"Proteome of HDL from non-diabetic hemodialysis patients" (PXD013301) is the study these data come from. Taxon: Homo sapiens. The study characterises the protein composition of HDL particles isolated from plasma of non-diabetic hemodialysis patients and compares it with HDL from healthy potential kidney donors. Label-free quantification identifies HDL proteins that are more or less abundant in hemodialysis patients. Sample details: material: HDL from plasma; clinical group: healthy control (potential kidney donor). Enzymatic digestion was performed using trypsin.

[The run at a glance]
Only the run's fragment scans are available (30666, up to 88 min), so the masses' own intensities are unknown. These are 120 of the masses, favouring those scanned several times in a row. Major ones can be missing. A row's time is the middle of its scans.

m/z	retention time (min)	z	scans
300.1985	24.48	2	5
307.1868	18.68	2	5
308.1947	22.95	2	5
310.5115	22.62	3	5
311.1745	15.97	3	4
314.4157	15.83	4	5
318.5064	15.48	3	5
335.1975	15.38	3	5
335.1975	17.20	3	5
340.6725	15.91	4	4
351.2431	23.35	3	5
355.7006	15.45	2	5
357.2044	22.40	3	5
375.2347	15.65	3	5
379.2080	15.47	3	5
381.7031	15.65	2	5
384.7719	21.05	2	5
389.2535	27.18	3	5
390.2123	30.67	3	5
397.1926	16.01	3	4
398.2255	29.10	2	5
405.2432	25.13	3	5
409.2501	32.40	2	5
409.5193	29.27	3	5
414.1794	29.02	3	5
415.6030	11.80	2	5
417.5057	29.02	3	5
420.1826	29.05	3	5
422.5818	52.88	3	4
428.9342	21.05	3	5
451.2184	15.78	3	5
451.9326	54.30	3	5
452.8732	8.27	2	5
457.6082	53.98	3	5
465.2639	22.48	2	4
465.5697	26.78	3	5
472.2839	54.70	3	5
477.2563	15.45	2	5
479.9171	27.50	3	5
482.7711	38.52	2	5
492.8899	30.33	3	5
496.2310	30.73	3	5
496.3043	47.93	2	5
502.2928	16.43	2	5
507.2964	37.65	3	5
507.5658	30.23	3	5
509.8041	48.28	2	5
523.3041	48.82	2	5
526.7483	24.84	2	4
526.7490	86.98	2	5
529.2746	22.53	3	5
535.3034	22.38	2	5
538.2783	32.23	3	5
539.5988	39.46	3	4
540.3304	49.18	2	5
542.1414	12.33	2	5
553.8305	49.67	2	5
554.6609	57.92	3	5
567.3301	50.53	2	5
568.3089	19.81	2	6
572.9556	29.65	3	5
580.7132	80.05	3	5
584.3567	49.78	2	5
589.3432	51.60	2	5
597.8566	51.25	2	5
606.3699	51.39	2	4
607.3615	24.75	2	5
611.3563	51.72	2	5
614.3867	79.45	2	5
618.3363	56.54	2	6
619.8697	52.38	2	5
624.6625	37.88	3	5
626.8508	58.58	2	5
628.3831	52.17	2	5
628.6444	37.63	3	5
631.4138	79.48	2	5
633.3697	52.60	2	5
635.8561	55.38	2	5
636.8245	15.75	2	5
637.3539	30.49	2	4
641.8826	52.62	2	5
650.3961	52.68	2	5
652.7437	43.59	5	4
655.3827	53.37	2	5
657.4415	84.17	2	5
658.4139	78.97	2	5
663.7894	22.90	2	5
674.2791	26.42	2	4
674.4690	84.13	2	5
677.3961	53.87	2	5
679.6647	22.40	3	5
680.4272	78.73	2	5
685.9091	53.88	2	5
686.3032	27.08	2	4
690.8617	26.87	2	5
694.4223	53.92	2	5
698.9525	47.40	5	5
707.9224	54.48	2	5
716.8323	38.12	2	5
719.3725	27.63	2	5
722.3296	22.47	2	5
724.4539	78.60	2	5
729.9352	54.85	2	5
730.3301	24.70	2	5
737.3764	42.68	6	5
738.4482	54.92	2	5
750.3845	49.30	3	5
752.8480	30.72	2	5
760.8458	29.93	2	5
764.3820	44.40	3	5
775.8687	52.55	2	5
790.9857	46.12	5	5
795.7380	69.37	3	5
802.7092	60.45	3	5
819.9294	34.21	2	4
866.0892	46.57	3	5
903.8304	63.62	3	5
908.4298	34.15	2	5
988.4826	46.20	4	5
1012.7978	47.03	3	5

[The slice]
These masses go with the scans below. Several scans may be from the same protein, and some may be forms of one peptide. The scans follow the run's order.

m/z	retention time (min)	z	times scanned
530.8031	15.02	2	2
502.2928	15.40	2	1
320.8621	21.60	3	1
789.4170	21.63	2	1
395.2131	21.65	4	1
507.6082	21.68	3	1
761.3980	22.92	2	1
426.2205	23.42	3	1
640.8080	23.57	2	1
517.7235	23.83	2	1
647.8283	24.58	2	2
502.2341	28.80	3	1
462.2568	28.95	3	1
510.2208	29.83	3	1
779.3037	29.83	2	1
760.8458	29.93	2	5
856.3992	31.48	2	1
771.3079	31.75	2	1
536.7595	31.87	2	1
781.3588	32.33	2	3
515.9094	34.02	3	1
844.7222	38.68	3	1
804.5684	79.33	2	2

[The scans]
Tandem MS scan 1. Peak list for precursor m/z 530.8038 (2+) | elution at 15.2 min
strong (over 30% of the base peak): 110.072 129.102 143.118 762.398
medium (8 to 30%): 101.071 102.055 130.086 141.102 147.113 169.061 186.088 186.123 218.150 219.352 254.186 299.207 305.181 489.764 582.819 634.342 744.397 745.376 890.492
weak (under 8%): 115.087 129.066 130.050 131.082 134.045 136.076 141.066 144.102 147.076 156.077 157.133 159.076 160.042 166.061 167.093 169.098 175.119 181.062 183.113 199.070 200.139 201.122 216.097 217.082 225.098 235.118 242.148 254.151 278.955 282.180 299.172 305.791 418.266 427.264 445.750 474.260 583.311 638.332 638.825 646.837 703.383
Matched peaks: 147.113 (y1), 218.150 (y2), 305.181 (y3), 418.266 (y4), 634.342 (y6), 762.398 (y7), 890.492 (y8), 445.750 (y8++), 299.207 (b2), 427.264 (b3), 129.102 (y1-H2O), 130.086 (y1-NH3), 200.139 (y2-H2O), 201.122 (y2-NH3), 745.376 (y7-NH3), 282.180 (b2-NH3), 143.118 (a1), 101.071 (immonium Q), 102.055 (immonium E)
Likeliest peptide: [Carbamidomethyl]-IKQSELSAK (70%); alternatively other (30%)
Source protein: Apolipoprotein C-I (APOC1, P02654), if the peptide is right

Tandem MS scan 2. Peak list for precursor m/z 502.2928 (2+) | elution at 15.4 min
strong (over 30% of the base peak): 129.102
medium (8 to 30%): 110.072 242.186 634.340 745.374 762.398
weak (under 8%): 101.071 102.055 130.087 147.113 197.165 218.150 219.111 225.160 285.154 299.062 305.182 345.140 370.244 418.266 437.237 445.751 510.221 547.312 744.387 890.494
Matched peaks: 147.113 (y1), 218.150 (y2), 305.182 (y3), 418.266 (y4), 547.312 (y5), 634.340 (y6), 762.398 (y7), 890.494 (y8), 445.751 (y8++), 242.186 (b2), 370.244 (b3), 129.102 (y1-H2O), 130.087 (y1-NH3), 744.387 (y7-H2O), 745.374 (y7-NH3), 437.237 (y8-NH3++), 225.160 (b2-NH3), 345.140 (internal QSE), 101.071 (immonium Q), 102.055 (immonium E)
Likeliest peptide: IKQSELSAK (99%)
Source protein: Apolipoprotein C-I (APOC1, P02654)

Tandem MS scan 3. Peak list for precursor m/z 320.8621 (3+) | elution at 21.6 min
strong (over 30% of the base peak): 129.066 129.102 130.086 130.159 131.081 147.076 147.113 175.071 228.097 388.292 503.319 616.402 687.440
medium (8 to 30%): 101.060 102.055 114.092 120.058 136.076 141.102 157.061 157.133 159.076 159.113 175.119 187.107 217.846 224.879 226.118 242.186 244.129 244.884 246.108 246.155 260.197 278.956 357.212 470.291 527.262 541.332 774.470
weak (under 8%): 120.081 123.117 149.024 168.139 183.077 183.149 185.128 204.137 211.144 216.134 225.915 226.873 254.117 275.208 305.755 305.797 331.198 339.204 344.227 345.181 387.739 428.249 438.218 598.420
Matched peaks: 147.113 (y1), 260.197 (y2), 388.292 (y3), 503.319 (y4), 616.402 (y5), 687.440 (y6), 344.227 (y6++), 774.470 (y7), 387.739 (y7++), 187.107 (b2), 129.102 (y1-H2O), 130.086 (y1-NH3), 242.186 (y2-H2O), 159.113 (a2), 228.097 (internal SSA-H2O), 246.108 (internal SSA), 357.212 (internal LDK), 428.249 (internal ALDK)
Likeliest peptide: VSSALDKLK (99%)
Source protein: Apolipoprotein C-I (APOC1, P02654)

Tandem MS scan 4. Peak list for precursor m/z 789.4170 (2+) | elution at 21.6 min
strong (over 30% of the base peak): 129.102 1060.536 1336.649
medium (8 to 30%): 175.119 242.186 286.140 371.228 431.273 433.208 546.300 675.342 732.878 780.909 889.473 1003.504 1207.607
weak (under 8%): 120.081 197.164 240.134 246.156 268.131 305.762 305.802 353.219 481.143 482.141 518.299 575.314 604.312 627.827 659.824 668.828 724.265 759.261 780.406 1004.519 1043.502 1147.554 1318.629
Matched peaks: 175.119 (y1), 246.156 (y2), 431.273 (y3), 546.300 (y4), 675.342 (y5), 889.473 (y7), 1003.504 (y8), 1060.536 (y9), 1207.607 (y10), 604.312 (y10++), 1336.649 (y11), 668.828 (y11++), 732.878 (y12++), 242.186 (b2), 371.228 (b3), 518.299 (b4), 575.314 (b5), 1147.554 (b10), 1043.502 (y9-NH3), 1318.629 (y11-H2O), 659.824 (y11-H2O++), 353.219 (b3-H2O), 780.406 (precursor-H2O++), 780.909 (precursor-NH3++), 120.081 (immonium F)
Likeliest peptide: LKEFGNTLEDK[Carbamidomethyl]AR (90%)
Source protein: Apolipoprotein C-I (APOC1, P02654)

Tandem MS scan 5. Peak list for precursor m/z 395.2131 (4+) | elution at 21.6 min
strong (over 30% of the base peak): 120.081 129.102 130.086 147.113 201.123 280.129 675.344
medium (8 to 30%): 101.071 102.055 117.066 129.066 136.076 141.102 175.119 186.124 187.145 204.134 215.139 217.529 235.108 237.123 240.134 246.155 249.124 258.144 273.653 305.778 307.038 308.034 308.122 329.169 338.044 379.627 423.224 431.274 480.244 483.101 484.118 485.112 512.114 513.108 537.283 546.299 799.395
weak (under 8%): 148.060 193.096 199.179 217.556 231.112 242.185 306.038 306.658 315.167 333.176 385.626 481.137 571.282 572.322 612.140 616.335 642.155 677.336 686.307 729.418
Same neutral mass as scan 4, at another charge and at about the same time. The peaks in common include scan 4's b2, y1, y2, y3, y4 and y5.
Matched peaks: 175.119 (y1), 246.155 (y2), 431.274 (y3), 546.299 (y4), 273.653 (y4++), 675.344 (y5), 242.185 (b2), 329.169 (y5-H2O++), 102.055 (immonium E), 120.081 (immonium F)
Likeliest peptide: LKEFGNTLEDK[Carbamidomethyl]AR (75%); alternatively other (25%)
Source protein: Apolipoprotein C-I (APOC1, P02654), if the peptide is right

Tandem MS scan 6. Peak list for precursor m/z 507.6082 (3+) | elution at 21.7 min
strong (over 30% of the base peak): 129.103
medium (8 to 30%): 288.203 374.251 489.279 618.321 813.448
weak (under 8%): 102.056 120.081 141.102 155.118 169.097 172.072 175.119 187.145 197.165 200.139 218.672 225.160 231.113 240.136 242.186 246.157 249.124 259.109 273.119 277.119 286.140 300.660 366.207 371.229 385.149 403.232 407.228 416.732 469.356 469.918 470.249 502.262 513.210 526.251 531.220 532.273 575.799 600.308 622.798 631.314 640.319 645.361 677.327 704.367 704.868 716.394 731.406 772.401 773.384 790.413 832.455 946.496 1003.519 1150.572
Compared with scan 4, the neutral mass is about 57.02 Da lighter. The peaks in common include scan 4's b2, b3, y1 and y2. Moved by the same mass: that scan's y3 to 374.251, y4 to 489.279, y5 to 618.321, y7 to 832.455, y8 to 946.496.
Matched peaks: 175.119 (y1), 246.157 (y2), 374.251 (y3), 489.279 (y4), 618.321 (y5), 731.406 (y6), 366.207 (y6++), 832.455 (y7), 416.732 (y7++), 946.496 (y8), 1003.519 (y9), 502.262 (y9++), 575.799 (y10++), 640.319 (y11++), 704.367 (y12++), 242.186 (b2), 371.229 (b3), 790.413 (b7), 600.308 (y5-H2O), 300.660 (y5-H2O++), 631.314 (y11-H2O++), 225.160 (b2-NH3), 772.401 (b7-H2O), 773.384 (b7-NH3), 273.119 (internal GNT), 102.056 (immonium E), 120.081 (immonium F), 704.868 (y12++ iso1)
Likeliest peptide: LKEFGNTLEDKAR (99%)
Source protein: Apolipoprotein C-I (APOC1, P02654)
Likely interfering peptide: AKPALEDLR (2+), giving 200.139 (b2), 288.203 (y2), 403.232 (y3), 532.273 (y4), 645.361 (y5), 716.394 (y6), 813.448 (y7)

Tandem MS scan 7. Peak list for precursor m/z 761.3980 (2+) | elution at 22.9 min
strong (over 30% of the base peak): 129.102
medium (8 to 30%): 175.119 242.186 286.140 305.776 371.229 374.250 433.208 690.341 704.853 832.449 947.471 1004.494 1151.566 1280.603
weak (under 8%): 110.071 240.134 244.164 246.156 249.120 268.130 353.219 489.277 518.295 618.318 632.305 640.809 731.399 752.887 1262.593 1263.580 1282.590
Relative to scan 6, the neutral mass is about 0.98 Da heavier. Shared peaks include scan 6's b3, y1, y2, y3, y4, y5, y6 and y7. Moved by the same mass, divided by the ion's charge: that scan's y8 to 947.471, y9 to 1004.494, y11++ to 640.809, y12++ to 704.853.
Matched peaks: 175.119 (y1), 246.156 (y2), 374.250 (y3), 489.277 (y4), 618.318 (y5), 731.399 (y6), 832.449 (y7), 947.471 (y8), 1004.494 (y9), 1151.566 (y10), 1280.603 (y11), 640.809 (y11++), 704.853 (y12++), 242.186 (b2), 371.229 (b3), 518.295 (b4), 690.341 (b6), 1262.593 (y11-H2O), 1263.580 (y11-NH3), 353.219 (b3-H2O), 752.887 (precursor-NH3++)
Likeliest peptide: LKEFGN[Deamidated]TLEDKAR (99%)
Source protein: Apolipoprotein C-I (APOC1, P02654)

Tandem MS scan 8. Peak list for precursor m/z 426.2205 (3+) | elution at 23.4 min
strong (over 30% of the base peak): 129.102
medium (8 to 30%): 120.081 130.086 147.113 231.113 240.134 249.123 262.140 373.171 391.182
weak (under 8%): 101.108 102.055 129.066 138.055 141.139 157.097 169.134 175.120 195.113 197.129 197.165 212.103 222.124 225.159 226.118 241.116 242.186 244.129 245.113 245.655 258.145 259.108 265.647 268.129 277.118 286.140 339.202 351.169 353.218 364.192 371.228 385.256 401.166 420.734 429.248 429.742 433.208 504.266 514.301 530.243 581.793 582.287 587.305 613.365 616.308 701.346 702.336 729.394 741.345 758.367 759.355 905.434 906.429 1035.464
Against scan 6, the neutral mass is about 244.16 Da lighter. Shared peaks include scan 6's b2 and b3. Shifted by that mass, divided by the ion's charge: that scan's y8 to 702.336 (y6 here), y9 to 759.355 (y7 here), y12++ to 582.287 (y10++ here).
Matched peaks: 147.113 (y1), 262.140 (y2), 391.182 (y3), 504.266 (y4), 702.336 (y6), 759.355 (y7), 906.429 (y8), 1035.464 (y9), 582.287 (y10++), 242.186 (b2), 371.228 (b3), 129.102 (y1-H2O), 130.086 (y1-NH3), 244.129 (y2-H2O), 245.113 (y2-NH3), 373.171 (y3-H2O), 587.305 (y5-H2O), 741.345 (y7-H2O), 225.159 (b2-NH3), 353.218 (b3-H2O), 240.134 (internal KE-H2O), 249.123 (internal EF-CO), 258.145 (internal KE), 259.108 (internal EF-H2O), 277.118 (internal EF), 101.108 (immonium K), 102.055 (immonium E), 120.081 (immonium F)
Likeliest peptide: LKEFGN[Ammonia-loss]TLEDK (70%); alternatively other (30%)
Source protein: Apolipoprotein C-I (APOC1, P02654), if the peptide is right

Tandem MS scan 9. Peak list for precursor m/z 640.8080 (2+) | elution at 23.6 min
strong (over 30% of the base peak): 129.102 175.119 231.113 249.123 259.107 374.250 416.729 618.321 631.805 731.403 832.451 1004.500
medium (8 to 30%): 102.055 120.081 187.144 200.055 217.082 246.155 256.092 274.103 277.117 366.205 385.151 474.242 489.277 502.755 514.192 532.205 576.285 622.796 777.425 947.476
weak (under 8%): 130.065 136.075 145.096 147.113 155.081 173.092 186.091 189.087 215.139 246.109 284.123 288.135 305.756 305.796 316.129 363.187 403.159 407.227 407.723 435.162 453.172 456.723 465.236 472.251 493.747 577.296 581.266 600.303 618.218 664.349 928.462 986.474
Compared with scan 7, this peptide measures about 241.18 Da lighter. The peaks in common include that scan's y2, y3, y4, y5, y6, y7, y8 and y9. Moved by the same mass: that scan's b4 to 277.117 (b2 here).
Matched peaks: 175.119 (y1), 246.155 (y2), 374.250 (y3), 489.277 (y4), 618.321 (y5), 731.403 (y6), 366.205 (y6++), 832.451 (y7), 416.729 (y7++), 947.476 (y8), 474.242 (y8++), 1004.500 (y9), 502.755 (y9++), 576.285 (y10++), 277.117 (b2), 472.251 (y4-NH3), 600.303 (y5-H2O), 407.723 (y7-H2O++), 465.236 (y8-H2O++), 493.747 (y9-H2O++), 259.107 (b2-H2O), 316.129 (b3-H2O), 532.205 (b5-H2O), 102.055 (a1), 249.123 (a2), 631.805 (precursor-H2O++), 187.144 (internal TL-CO), 189.087 (internal N[Deamidated]T-CO), 215.139 (internal TL), 217.082 (internal N[Deamidated]T), 256.092 (internal GN[Deamidated]T-H2O), 274.103 (internal GN[Deamidated]T), 120.081 (immonium F)
Likeliest peptide: EFGN[Deamidated]TLEDKAR (99%)
Source protein: Apolipoprotein C-I (APOC1, P02654)

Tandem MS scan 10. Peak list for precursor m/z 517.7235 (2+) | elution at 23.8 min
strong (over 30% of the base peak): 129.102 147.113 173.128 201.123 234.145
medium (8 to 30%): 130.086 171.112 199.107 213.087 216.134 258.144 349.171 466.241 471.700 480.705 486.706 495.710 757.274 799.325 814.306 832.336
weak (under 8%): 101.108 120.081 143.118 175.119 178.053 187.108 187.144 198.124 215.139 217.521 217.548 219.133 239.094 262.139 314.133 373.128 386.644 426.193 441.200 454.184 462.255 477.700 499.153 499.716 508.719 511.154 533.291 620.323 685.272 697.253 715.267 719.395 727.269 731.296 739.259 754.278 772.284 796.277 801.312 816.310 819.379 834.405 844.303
Matched peaks: 147.113 (y1), 234.145 (y2), 373.128 (y3), 201.123 (b2), 129.102 (y1-H2O), 130.086 (y1-NH3), 216.134 (y2-H2O), 715.267 (y6-H2O), 816.310 (y7-H2O), 173.128 (a2), 508.719 (precursor-H2O++), 187.144 (internal LT-CO), 215.139 (internal LT), 101.108 (immonium K)
Likeliest peptide: SLTSC[Carbamidomethyl]LDSK and an aluminium ion in place of three protons (+23.958 Da), position not fixed by the fragments (90%)
Source protein: Apolipoprotein M (APOM, O95445)

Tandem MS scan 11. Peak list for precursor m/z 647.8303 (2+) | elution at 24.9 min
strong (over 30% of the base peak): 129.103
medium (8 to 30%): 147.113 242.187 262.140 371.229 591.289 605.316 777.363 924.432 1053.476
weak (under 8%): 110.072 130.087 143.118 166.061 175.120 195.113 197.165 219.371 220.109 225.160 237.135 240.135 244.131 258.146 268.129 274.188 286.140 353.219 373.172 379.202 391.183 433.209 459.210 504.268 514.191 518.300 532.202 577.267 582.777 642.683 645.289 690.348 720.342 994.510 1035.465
Relative to scan 7, this peptide measures about 227.14 Da lighter. Shared peaks include scan 7's b2, b3, b4 and b6. Shifted by that mass: scan 7's y3 to 147.113 (y1 here), y4 to 262.140 (y2 here), y5 to 391.183 (y3 here), y6 to 504.268 (y4 here), y7 to 605.316 (y5 here).
Matched peaks: 147.113 (y1), 262.140 (y2), 391.183 (y3), 504.268 (y4), 605.316 (y5), 720.342 (y6), 777.363 (y7), 924.432 (y8), 1053.476 (y9), 591.289 (y10++), 242.187 (b2), 371.229 (b3), 518.300 (b4), 690.348 (b6), 129.103 (y1-H2O), 130.087 (y1-NH3), 244.131 (y2-H2O), 373.172 (y3-H2O), 1035.465 (y9-H2O), 582.777 (y10-NH3++), 225.160 (b2-NH3), 353.219 (b3-H2O), 240.135 (internal KE-H2O), 258.146 (internal KE), 459.210 (internal N[Deamidated]TLE)
Likeliest peptide: LKEFGN[Deamidated]TLEDK (99%)
Source protein: Apolipoprotein C-I (APOC1, P02654)

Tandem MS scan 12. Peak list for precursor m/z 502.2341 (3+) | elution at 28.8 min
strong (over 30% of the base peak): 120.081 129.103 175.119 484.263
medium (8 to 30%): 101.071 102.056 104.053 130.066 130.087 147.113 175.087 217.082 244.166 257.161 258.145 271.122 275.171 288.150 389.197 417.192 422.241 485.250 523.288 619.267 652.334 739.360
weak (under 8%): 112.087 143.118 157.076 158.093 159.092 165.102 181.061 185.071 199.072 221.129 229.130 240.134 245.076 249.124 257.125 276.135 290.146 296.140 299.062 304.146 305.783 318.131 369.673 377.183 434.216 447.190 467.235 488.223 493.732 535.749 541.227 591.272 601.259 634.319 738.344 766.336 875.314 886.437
Matched peaks: 147.113 (y1), 275.171 (y2), 422.241 (y3), 523.288 (y4), 652.334 (y5), 739.360 (y6), 886.437 (y7), 288.150 (b2), 417.192 (b3), 619.267 (b4), 766.336 (b5), 129.103 (y1-H2O), 130.087 (y1-NH3), 257.161 (y2-H2O), 258.145 (y2-NH3), 634.319 (y5-H2O), 535.749 (y8-H2O++), 271.122 (b2-NH3), 601.259 (b4-H2O), 389.197 (a3), 591.272 (a4), 738.344 (a5), 199.072 (internal SE-H2O), 217.082 (internal SE), 221.129 (internal TF-CO), 249.124 (internal TF), 276.135 (internal FQ), 318.131 (internal SET), 377.183 (internal TFQ), 488.223 (internal REW[Oxidation]), 101.071 (immonium Q), 102.056 (immonium E), 104.053 (immonium M), 112.087 (immonium R-NH3), 120.081 (immonium F), 159.092 (immonium W)
Likeliest peptide: MREW[Oxidation]FSETFQK (65%); alternatively M[Oxidation]REWFSETFQK (35%)
The peaks do not settle the modification site.
Source protein: Apolipoprotein C-I (APOC1, P02654)

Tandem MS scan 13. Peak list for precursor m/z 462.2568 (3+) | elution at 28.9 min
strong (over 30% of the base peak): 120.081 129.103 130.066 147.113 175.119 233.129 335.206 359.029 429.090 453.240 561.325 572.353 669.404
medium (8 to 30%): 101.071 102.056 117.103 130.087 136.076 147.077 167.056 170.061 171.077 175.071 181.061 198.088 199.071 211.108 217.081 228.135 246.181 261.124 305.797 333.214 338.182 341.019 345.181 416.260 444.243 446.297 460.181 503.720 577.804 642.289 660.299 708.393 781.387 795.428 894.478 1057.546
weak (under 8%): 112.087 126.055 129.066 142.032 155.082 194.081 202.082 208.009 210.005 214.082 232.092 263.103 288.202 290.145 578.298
Matched peaks: 175.119 (y1), 288.202 (y2), 416.260 (y3), 572.353 (y5), 669.404 (y6), 335.206 (y6++), 175.071 (b2), 232.092 (b3), 345.181 (b4), 444.243 (b5), 214.082 (b3-H2O), 147.077 (a2), 101.071 (immonium Q), 112.087 (immonium R-NH3)
Likeliest peptide: SSGLVSNAPGVQIR (99%)
Source protein: Phosphatidylcholine-sterol acyltransferase (LCAT, P04180)
Likely interfering peptide: QSFDLSVK (2+), giving 147.113 (y1), 246.181 (y2), 333.214 (y3), 446.297 (y4), 561.325 (y5), 708.393 (y6), 795.428 (y7)

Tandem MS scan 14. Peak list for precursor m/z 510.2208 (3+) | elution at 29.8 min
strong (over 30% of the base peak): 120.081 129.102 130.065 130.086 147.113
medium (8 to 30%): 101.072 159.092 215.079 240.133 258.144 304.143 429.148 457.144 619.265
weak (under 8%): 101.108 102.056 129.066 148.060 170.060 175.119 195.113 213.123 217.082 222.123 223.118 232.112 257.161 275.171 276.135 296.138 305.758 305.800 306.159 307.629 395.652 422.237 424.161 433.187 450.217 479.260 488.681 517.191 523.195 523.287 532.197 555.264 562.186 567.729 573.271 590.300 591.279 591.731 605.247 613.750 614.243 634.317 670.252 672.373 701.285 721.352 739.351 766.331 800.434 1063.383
Matched peaks: 147.113 (y1), 275.171 (y2), 422.237 (y3), 523.287 (y4), 304.143 (b2), 457.144 (b3), 395.652 (b5++), 129.102 (y1-H2O), 130.086 (y1-NH3), 257.161 (y2-H2O), 258.144 (y2-NH3), 634.317 (y5-H2O), 721.352 (y6-H2O), 429.148 (a3), 217.082 (internal SE), 276.135 (internal FQ), 101.072 (immonium Q), 101.108 (immonium K), 102.056 (immonium E), 120.081 (immonium F), 159.092 (immonium W)
Likeliest peptide: M[Oxidation]REWFSETFQK with an aluminium ion in place of three protons (+23.958 Da); the site is not settled (90%)
Source protein: Apolipoprotein C-I (APOC1, P02654)

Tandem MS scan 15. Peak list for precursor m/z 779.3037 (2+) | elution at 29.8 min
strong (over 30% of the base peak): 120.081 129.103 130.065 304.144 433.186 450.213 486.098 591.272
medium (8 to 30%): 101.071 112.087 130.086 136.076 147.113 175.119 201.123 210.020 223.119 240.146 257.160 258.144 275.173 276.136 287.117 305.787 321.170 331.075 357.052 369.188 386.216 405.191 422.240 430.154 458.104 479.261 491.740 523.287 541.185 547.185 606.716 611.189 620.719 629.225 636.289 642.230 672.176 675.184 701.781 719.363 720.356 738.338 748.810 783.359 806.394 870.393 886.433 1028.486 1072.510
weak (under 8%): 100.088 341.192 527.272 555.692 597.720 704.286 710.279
Against scan 14, this peptide measures about 28.95 Da heavier. Shared peaks include scan 14's b2, y1, y2, y3 and y4. Shifted by that mass: that scan's b3 to 486.098.
Matched peaks: 147.113 (y1), 275.173 (y2), 422.240 (y3), 523.287 (y4), 886.433 (y7), 1072.510 (y8), 304.144 (b2), 486.098 (b3), 672.176 (b4), 642.230 (b9++), 129.103 (y1-H2O), 130.086 (y1-NH3), 257.160 (y2-H2O), 258.144 (y2-NH3), 240.146 (b2-CH4SO), 287.117 (b2-NH3), 458.104 (a3), 101.071 (immonium Q), 112.087 (immonium R-NH3), 120.081 (immonium F)
Likeliest peptide: M[Oxidation]REWFSETFQK, carrying an iron(III) ion in place of three protons (+52.911 Da) at an undetermined site (90%)
Source protein: Apolipoprotein C-I (APOC1, P02654)

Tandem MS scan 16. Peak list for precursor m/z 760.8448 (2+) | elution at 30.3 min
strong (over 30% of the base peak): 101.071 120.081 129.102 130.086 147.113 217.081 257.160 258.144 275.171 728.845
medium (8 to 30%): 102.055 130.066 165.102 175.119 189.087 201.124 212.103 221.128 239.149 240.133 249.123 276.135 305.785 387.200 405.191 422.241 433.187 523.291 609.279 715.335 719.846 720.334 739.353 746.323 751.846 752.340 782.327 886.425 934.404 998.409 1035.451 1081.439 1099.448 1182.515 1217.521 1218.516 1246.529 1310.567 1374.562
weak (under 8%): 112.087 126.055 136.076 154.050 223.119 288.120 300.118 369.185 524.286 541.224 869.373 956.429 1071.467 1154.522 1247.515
Compared with scan 14, this peptide measures about 7.97 Da lighter. Shared peaks include scan 14's y1, y2, y3 and y4.
Matched peaks: 147.113 (y1), 275.171 (y2), 422.241 (y3), 523.291 (y4), 739.353 (y6), 886.425 (y7), 609.279 (y9++), 433.187 (b3), 782.327 (b5), 869.373 (b6), 998.409 (b7), 1099.448 (b8), 1246.529 (b9), 1374.562 (b10), 129.102 (y1-H2O), 130.086 (y1-NH3), 257.160 (y2-H2O), 258.144 (y2-NH3), 1071.467 (y8-NH3), 369.185 (b3-CH4SO), 934.404 (b7-CH4SO), 1035.451 (b8-CH4SO), 1081.439 (b8-H2O), 541.224 (b8-H2O++), 1182.515 (b9-CH4SO), 405.191 (a3), 728.845 (precursor-CH4SO++), 751.846 (precursor-H2O++), 752.340 (precursor-NH3++), 189.087 (internal SE-CO), 217.081 (internal SE), 221.128 (internal TF-CO), 249.123 (internal TF), 276.135 (internal FQ), 101.071 (immonium Q), 102.055 (immonium E), 112.087 (immonium R-NH3), 120.081 (immonium F)
Likeliest peptide: M[Oxidation]REW[Oxidation]FSETFQK (90%)
Source protein: Apolipoprotein C-I (APOC1, P02654)

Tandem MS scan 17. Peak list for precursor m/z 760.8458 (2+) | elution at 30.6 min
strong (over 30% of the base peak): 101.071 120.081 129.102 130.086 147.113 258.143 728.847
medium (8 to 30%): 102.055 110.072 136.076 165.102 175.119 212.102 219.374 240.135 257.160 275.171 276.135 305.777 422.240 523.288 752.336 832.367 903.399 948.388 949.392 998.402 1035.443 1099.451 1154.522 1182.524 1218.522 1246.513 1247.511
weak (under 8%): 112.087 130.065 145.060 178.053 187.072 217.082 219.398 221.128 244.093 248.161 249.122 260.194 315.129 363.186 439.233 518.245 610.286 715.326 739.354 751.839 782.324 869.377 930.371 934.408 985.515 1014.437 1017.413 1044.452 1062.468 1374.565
Matched peaks: 147.113 (y1), 275.171 (y2), 422.240 (y3), 523.288 (y4), 739.354 (y6), 782.324 (b5), 998.402 (b7), 1099.451 (b8), 1246.513 (b9), 1374.565 (b10), 129.102 (y1-H2O), 130.086 (y1-NH3), 257.160 (y2-H2O), 258.143 (y2-NH3), 1218.522 (a9), 751.839 (precursor-H2O++), 752.336 (precursor-NH3++), 101.071 (immonium Q), 102.055 (immonium E), 112.087 (immonium R-NH3), 120.081 (immonium F)
Likeliest peptide: MREW[Dioxidation]FSETFQK (50%); alternatively M[Dioxidation]REWFSETFQK (40%)
The peaks do not settle the modification site.
Source protein: Apolipoprotein C-I (APOC1, P02654)

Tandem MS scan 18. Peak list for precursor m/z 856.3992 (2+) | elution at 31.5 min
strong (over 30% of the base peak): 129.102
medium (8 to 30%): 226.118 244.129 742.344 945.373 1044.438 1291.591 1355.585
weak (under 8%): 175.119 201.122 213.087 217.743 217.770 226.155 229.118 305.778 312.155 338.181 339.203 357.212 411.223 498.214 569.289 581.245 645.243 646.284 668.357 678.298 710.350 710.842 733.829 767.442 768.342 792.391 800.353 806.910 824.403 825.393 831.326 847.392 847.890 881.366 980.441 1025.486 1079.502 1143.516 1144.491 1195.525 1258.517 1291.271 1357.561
Matched peaks: 175.119 (y1), 338.181 (y2), 498.214 (y3), 645.243 (y4), 831.326 (y5), 945.373 (y6), 1044.438 (y7), 1143.516 (y8), 1258.517 (y9), 1355.585 (y10), 678.298 (y10++), 742.344 (y11++), 229.118 (b2), 357.212 (b3), 569.289 (b5), 668.357 (b6), 767.442 (b7), 881.366 (y6-CH4SO), 980.441 (y7-CH4SO), 1079.502 (y8-CH4SO), 1291.591 (y10-CH4SO), 733.829 (y11-NH3++), 339.203 (b3-H2O), 201.122 (a2), 824.403 (precursor-CH4SO++), 847.392 (precursor-H2O++), 847.890 (precursor-NH3++), 312.155 (internal PDV), 411.223 (internal PDVV)
Likeliest peptide: LDKPDVVNWM[Oxidation]C[Carbamidomethyl]YR (99%)
Source protein: Phosphatidylcholine-sterol acyltransferase (LCAT, P04180)

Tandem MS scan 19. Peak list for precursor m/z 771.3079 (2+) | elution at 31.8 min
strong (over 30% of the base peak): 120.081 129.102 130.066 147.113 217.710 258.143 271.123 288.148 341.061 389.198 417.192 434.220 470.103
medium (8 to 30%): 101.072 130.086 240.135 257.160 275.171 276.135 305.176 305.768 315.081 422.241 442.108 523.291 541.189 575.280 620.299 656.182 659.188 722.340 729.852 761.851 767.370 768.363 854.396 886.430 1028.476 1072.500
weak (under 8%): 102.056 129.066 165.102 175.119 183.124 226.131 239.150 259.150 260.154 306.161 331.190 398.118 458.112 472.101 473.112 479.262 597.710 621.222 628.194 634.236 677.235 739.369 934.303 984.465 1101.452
Relative to scan 15, this peptide measures about 15.99 Da lighter. The peaks in common include scan 15's y1, y2, y3, y4, y7 and y8. Shifted by that mass, divided by the ion's charge: scan 15's b2 to 288.148, b3 to 470.103, b4 to 656.182, b9++ to 634.236.
Matched peaks: 147.113 (y1), 275.171 (y2), 422.241 (y3), 523.291 (y4), 739.369 (y6), 886.430 (y7), 1072.500 (y8), 288.148 (b2), 470.103 (b3), 656.182 (b4), 634.236 (b9++), 129.102 (y1-H2O), 130.086 (y1-NH3), 257.160 (y2-H2O), 258.143 (y2-NH3), 722.340 (y6-NH3), 271.123 (b2-NH3), 260.154 (a2), 442.108 (a3), 101.072 (immonium Q), 102.056 (immonium E), 120.081 (immonium F)
Likeliest peptide: MREWFSETFQK with an iron(III) ion in place of three protons (+52.911 Da) (unlocalised) (90%)
Source protein: Apolipoprotein C-I (APOC1, P02654)

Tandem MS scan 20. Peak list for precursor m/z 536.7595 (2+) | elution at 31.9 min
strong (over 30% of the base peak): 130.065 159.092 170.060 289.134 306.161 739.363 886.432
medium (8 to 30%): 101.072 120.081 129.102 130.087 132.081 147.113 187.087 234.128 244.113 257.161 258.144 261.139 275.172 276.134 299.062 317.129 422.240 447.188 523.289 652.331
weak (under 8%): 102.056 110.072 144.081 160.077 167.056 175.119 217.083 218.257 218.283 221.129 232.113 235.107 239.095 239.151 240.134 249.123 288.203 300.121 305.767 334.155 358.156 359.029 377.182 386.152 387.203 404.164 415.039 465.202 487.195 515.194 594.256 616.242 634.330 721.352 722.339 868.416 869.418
Relative to scan 16, this peptide measures about 448.17 Da lighter. Shared peaks include that scan's y1, y2, y3, y4, y6 and y7. Moved by the same mass: scan 16's b5 to 334.155 (b2 here).
Matched peaks: 147.113 (y1), 275.172 (y2), 422.240 (y3), 523.289 (y4), 652.331 (y5), 739.363 (y6), 886.432 (y7), 334.155 (b2), 129.102 (y1-H2O), 130.087 (y1-NH3), 257.161 (y2-H2O), 258.144 (y2-NH3), 721.352 (y6-H2O), 722.339 (y6-NH3), 868.416 (y7-H2O), 306.161 (a2), 217.083 (internal SE), 221.129 (internal TF-CO), 235.107 (internal FS), 249.123 (internal TF), 276.134 (internal FQ), 377.182 (internal TFQ), 465.202 (internal FSET), 101.072 (immonium Q), 102.056 (immonium E), 120.081 (immonium F), 159.092 (immonium W)
Likeliest peptide: WFSETFQK (99%)
Source protein: Apolipoprotein C-I (APOC1, P02654)

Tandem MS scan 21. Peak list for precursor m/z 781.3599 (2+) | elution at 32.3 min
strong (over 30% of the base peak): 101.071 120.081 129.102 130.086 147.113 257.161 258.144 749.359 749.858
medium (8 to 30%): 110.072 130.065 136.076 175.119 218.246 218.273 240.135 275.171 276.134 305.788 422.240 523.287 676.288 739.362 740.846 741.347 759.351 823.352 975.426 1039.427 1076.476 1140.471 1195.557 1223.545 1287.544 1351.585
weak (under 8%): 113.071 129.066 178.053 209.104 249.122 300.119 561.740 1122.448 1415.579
Matched peaks: 147.113 (y1), 275.171 (y2), 422.240 (y3), 523.287 (y4), 739.362 (y6), 676.288 (b4), 823.352 (b5), 1039.427 (b7), 1140.471 (b8), 1287.544 (b9), 129.102 (y1-H2O), 130.086 (y1-NH3), 257.161 (y2-H2O), 258.144 (y2-NH3), 975.426 (b7-CH4SO), 1076.476 (b8-CH4SO), 561.740 (b8-H2O++), 1223.545 (b9-CH4SO), 749.359 (precursor-CH4SO++), 101.071 (immonium Q), 120.081 (immonium F), 749.858 (precursor-CH4SO++ iso1)
Likeliest peptide: M[Oxidation]RE[Carbamidomethyl]WFSETFQK (30%); alternatively [Carbamidomethyl]-M[Oxidation]REWFSETFQK (30%); alternatively [Carbamidomethyl]-MREW[Oxidation]FSETFQK (10%); alternatively other (30%)
The peaks do not settle the modification site.
Source protein: Apolipoprotein C-I (APOC1, P02654), if the peptide is right

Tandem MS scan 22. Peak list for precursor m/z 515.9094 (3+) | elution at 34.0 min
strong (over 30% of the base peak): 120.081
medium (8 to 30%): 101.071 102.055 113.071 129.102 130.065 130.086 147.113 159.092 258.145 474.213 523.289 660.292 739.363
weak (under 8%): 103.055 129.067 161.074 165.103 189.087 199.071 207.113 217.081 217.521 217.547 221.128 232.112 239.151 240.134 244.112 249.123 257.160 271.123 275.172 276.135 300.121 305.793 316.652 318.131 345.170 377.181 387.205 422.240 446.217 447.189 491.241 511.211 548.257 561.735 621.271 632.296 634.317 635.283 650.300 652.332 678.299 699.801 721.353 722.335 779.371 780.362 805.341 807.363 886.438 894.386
Compared with scan 19, this peptide measures about 4.11 Da heavier. Recurring here: scan 19's y1, y2, y3, y4, y6 and y7. Moved by the same mass: scan 19's b3 to 474.213, b4 to 660.292.
Matched peaks: 147.113 (y1), 275.172 (y2), 422.240 (y3), 523.289 (y4), 652.332 (y5), 739.363 (y6), 886.438 (y7), 345.170 (b2), 474.213 (b3), 660.292 (b4), 807.363 (b5), 894.386 (b6), 129.102 (y1-H2O), 130.086 (y1-NH3), 257.160 (y2-H2O), 258.145 (y2-NH3), 634.317 (y5-H2O), 721.353 (y6-H2O), 722.335 (y6-NH3), 161.074 (a1), 446.217 (a3), 632.296 (a4), 779.371 (a5), 189.087 (internal SE-CO), 199.071 (internal SE-H2O), 217.081 (internal SE), 221.128 (internal TF-CO), 249.123 (internal TF), 276.135 (internal FQ), 300.121 (internal SET-H2O), 318.131 (internal SET), 377.181 (internal TFQ), 101.071 (immonium Q), 102.055 (immonium E), 120.081 (immonium F), 159.092 (immonium W)
Likeliest peptide: [Carbamidomethyl]-MREWFSETFQK (60%); alternatively MRE[Carbamidomethyl]WFSETFQK (10%); alternatively other (30%)
The peaks do not settle the modification site.
Source protein: Apolipoprotein C-I (APOC1, P02654), if the peptide is right

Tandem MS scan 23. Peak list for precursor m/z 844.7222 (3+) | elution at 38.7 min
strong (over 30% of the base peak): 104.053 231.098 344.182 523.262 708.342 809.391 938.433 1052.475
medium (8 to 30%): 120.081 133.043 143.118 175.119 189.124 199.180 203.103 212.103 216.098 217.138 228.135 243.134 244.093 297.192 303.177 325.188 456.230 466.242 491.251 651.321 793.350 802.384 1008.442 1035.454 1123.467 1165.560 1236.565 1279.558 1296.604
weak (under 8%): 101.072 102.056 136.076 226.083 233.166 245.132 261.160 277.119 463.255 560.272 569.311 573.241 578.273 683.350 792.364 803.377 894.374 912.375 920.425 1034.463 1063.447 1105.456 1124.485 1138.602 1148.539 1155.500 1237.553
Matched peaks: 175.119 (y1), 303.177 (y2), 466.242 (y3), 523.262 (y4), 651.321 (y5), 708.342 (y6), 809.391 (y7), 938.433 (y8), 1052.475 (y9), 1165.560 (y10), 1296.604 (y11), 231.098 (b2), 344.182 (b3), 491.251 (b4), 912.375 (b8), 1123.467 (b11), 1236.565 (b12), 792.364 (y7-NH3), 920.425 (y8-H2O), 1034.463 (y9-H2O), 1035.454 (y9-NH3), 1148.539 (y10-NH3), 802.384 (y15-NH3++), 560.272 (b5-H2O), 894.374 (b8-H2O), 1105.456 (b11-H2O), 203.103 (a2), 463.255 (a4), 212.103 (internal PGG), 216.098 (internal NE-CO), 217.138 (internal IM-CO), 226.083 (internal NE-H2O), 228.135 (internal LN), 233.166 (internal LF-CO), 243.134 (internal EL), 244.093 (internal NE), 245.132 (internal IM), 261.160 (internal LF), 325.188 (internal PGGI), 456.230 (internal PGGIM), 569.311 (internal PGGIML), 101.072 (immonium Q), 102.056 (immonium E), 104.053 (immonium M), 120.081 (immonium F), 133.043 (immonium C(cam)), 136.076 (immonium Y)
Likeliest peptide: TELFSSSC[Carbamidomethyl]PGGIMLNETGQGYQR (99%)
Source protein: Apolipoprotein M (APOM, O95445)

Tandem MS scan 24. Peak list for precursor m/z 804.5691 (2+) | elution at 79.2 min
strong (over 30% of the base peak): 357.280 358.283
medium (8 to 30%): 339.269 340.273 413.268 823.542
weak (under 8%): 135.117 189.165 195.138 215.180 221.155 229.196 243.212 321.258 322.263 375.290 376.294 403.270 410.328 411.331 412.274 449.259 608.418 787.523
Matched peaks: none
Likeliest peptide: none found

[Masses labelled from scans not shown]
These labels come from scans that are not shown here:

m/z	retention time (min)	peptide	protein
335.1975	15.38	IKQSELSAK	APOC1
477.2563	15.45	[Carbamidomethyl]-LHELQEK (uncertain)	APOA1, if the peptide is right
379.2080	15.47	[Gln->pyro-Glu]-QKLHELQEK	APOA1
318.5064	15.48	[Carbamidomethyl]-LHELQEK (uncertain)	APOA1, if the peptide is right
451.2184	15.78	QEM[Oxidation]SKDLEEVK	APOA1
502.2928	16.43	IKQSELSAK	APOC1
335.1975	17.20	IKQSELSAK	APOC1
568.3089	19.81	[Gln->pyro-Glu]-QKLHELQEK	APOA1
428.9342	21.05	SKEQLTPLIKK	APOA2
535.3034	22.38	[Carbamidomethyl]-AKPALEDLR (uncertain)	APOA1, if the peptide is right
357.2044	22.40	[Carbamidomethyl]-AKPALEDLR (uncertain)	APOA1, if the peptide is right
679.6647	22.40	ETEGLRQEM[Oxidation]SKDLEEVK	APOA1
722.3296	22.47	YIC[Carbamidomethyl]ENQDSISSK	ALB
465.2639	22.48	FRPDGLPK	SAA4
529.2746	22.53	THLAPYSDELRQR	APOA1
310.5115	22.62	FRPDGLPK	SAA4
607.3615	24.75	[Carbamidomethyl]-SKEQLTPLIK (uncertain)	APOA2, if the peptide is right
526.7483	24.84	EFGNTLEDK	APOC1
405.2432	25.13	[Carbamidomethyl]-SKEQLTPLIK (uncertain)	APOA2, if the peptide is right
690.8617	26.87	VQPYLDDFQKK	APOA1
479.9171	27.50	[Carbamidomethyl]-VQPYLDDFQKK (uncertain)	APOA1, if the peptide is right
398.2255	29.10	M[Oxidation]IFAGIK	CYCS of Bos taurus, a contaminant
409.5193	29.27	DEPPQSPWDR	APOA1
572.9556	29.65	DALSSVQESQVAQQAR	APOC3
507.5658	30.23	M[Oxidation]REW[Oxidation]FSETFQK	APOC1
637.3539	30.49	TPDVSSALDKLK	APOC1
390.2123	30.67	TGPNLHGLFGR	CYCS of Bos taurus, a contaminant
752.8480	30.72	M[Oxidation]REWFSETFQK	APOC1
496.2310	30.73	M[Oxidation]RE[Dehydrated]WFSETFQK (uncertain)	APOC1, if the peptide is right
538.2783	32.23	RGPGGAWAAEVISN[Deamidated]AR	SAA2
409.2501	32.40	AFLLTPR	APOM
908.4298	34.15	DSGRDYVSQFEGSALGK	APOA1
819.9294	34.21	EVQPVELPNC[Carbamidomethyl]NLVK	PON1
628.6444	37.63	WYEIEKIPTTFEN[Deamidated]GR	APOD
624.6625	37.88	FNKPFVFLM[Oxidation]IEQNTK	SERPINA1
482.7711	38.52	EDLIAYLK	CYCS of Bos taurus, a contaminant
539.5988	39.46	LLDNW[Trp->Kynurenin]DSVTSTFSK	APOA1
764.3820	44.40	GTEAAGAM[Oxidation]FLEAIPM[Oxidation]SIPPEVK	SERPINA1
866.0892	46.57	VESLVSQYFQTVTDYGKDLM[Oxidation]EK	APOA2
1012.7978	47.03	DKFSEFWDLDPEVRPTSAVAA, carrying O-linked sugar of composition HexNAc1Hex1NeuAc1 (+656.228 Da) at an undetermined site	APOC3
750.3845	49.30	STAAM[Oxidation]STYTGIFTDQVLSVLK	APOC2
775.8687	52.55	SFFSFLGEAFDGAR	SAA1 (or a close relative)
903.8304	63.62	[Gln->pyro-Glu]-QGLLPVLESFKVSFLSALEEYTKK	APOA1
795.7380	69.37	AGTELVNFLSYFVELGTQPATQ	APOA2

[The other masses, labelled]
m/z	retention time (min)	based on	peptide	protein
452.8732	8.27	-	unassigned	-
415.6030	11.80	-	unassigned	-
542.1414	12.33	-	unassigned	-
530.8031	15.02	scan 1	[Carbamidomethyl]-IKQSELSAK (uncertain)	APOC1, if the peptide is right
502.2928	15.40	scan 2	IKQSELSAK	APOC1
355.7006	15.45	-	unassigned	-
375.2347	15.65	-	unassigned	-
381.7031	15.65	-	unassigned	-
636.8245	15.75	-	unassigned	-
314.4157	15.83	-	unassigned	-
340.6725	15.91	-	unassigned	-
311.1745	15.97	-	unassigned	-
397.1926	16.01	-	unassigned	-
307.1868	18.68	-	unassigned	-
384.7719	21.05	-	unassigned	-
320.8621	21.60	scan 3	VSSALDKLK	APOC1
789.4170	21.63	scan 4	LKEFGNTLEDK[Carbamidomethyl]AR	APOC1
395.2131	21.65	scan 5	LKEFGNTLEDK[Carbamidomethyl]AR (uncertain)	APOC1, if the peptide is right
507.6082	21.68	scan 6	LKEFGNTLEDKAR	APOC1
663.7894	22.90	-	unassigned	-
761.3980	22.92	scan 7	LKEFGN[Deamidated]TLEDKAR	APOC1
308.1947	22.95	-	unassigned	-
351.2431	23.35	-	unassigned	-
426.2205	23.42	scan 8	LKEFGN[Ammonia-loss]TLEDK (uncertain)	APOC1, if the peptide is right
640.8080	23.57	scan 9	EFGN[Deamidated]TLEDKAR	APOC1
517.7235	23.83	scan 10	SLTSC[Carbamidomethyl]LDSK + an aluminium ion in place of three protons (+23.958 Da) (site open)	APOM
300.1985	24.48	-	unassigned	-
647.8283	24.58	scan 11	LKEFGN[Deamidated]TLEDK	APOC1
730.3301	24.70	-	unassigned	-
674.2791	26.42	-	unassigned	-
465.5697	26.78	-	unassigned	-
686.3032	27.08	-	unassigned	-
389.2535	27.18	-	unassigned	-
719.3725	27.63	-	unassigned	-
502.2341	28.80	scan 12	MREW[Oxidation]FSETFQK (site uncertain)	APOC1
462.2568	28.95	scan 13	SSGLVSNAPGVQIR	LCAT
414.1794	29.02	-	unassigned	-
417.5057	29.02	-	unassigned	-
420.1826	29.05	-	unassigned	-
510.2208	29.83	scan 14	M[Oxidation]REWFSETFQK with an aluminium ion in place of three protons (+23.958 Da); the site is not settled	APOC1
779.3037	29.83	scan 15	M[Oxidation]REWFSETFQK with an iron(III) ion in place of three protons (+52.911 Da); the site is not settled	APOC1
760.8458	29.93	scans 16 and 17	M[Oxidation]REW[Oxidation]FSETFQK	APOC1
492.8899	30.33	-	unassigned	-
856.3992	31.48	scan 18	LDKPDVVNWM[Oxidation]C[Carbamidomethyl]YR	LCAT
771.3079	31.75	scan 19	MREWFSETFQK and an iron(III) ion in place of three protons (+52.911 Da), position not fixed by the fragments	APOC1
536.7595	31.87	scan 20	WFSETFQK	APOC1
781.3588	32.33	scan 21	M[Oxidation]RE[Carbamidomethyl]WFSETFQK (only a guess)	APOC1, if the peptide is right
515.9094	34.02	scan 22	[Carbamidomethyl]-MREWFSETFQK (uncertain)	APOC1, if the peptide is right
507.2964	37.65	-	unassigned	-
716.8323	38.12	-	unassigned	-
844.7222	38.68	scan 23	TELFSSSC[Carbamidomethyl]PGGIMLNETGQGYQR	APOM
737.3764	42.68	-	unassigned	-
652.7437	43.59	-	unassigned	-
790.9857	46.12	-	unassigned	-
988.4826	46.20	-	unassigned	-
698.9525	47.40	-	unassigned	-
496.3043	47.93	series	probably an ethoxylated polymer, one of a series 44.026 Da apart in neutral mass	-
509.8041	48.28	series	probably an ethoxylated polymer, one of a series 44.026 Da apart in neutral mass	-
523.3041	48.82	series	probably an ethoxylated polymer, one of a series 44.026 Da apart in neutral mass	-
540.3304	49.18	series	probably an ethoxylated polymer, one of a series 44.026 Da apart in neutral mass	-
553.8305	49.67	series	probably an ethoxylated polymer, one of a series 44.026 Da apart in neutral mass	-
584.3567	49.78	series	probably an ethoxylated polymer, one of a series 44.026 Da apart in neutral mass	-
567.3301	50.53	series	probably an ethoxylated polymer, one of a series 44.026 Da apart in neutral mass	-
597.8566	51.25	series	probably an ethoxylated polymer, one of a series 44.026 Da apart in neutral mass	-
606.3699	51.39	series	probably an ethoxylated polymer, one of a series 44.026 Da apart in neutral mass	-
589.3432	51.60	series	probably an ethoxylated polymer, one of a series 44.026 Da apart in neutral mass	-
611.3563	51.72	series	probably an ethoxylated polymer, one of a series 44.026 Da apart in neutral mass	-
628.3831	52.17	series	probably an ethoxylated polymer, one of a series 44.026 Da apart in neutral mass	-
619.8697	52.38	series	probably an ethoxylated polymer, one of a series 44.026 Da apart in neutral mass	-
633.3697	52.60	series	probably an ethoxylated polymer, one of a series 44.026 Da apart in neutral mass	-
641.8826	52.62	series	probably an ethoxylated polymer, one of a series 44.026 Da apart in neutral mass	-
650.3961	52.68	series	probably an ethoxylated polymer, one of a series 44.026 Da apart in neutral mass	-
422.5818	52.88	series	probably an ethoxylated polymer, one of a series 44.026 Da apart in neutral mass	-
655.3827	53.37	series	probably an ethoxylated polymer, one of a series 44.026 Da apart in neutral mass	-
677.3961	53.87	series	probably an ethoxylated polymer, one of a series 44.026 Da apart in neutral mass	-
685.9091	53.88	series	probably an ethoxylated polymer, one of a series 44.026 Da apart in neutral mass	-
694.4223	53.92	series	probably an ethoxylated polymer, one of a series 44.026 Da apart in neutral mass	-
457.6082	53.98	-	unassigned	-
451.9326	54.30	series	probably an ethoxylated polymer, one of a series 44.026 Da apart in neutral mass	-
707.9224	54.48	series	probably an ethoxylated polymer, one of a series 44.026 Da apart in neutral mass	-
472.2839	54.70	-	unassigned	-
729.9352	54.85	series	probably an ethoxylated polymer, one of a series 44.026 Da apart in neutral mass	-
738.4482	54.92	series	probably an ethoxylated polymer, one of a series 44.026 Da apart in neutral mass	-
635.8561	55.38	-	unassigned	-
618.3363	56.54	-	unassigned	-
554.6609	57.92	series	probably an ethoxylated polymer, one of a series 44.026 Da apart in neutral mass	-
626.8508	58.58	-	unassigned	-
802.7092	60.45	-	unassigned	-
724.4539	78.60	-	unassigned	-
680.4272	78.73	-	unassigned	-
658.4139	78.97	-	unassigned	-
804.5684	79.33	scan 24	unassigned	-
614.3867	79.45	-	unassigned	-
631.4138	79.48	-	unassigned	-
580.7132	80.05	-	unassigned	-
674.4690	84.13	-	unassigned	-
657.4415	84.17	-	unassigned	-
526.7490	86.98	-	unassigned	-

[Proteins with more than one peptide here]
- Scans 2, 3, 4, 6, 7, 9, 11, 12, 14, 15, 16, 17, 19 and 20: 7 peptides of Apolipoprotein C-I (APOC1, P02654). These scans cover residues 30-49 and 55-74 of its 83 residues. Scans 1, 5, 8, 21 and 22 may belong here too.
- Scans 10 and 23: 2 peptides of Apolipoprotein M (APOM, O95445). These scans cover residues 121-143 and 163-171 of its 188 residues.
- Scans 13 and 18: 2 peptides of Phosphatidylcholine-sterol acyltransferase (LCAT, P04180). These scans cover residues 64-76 and 110-123 of its 440 residues.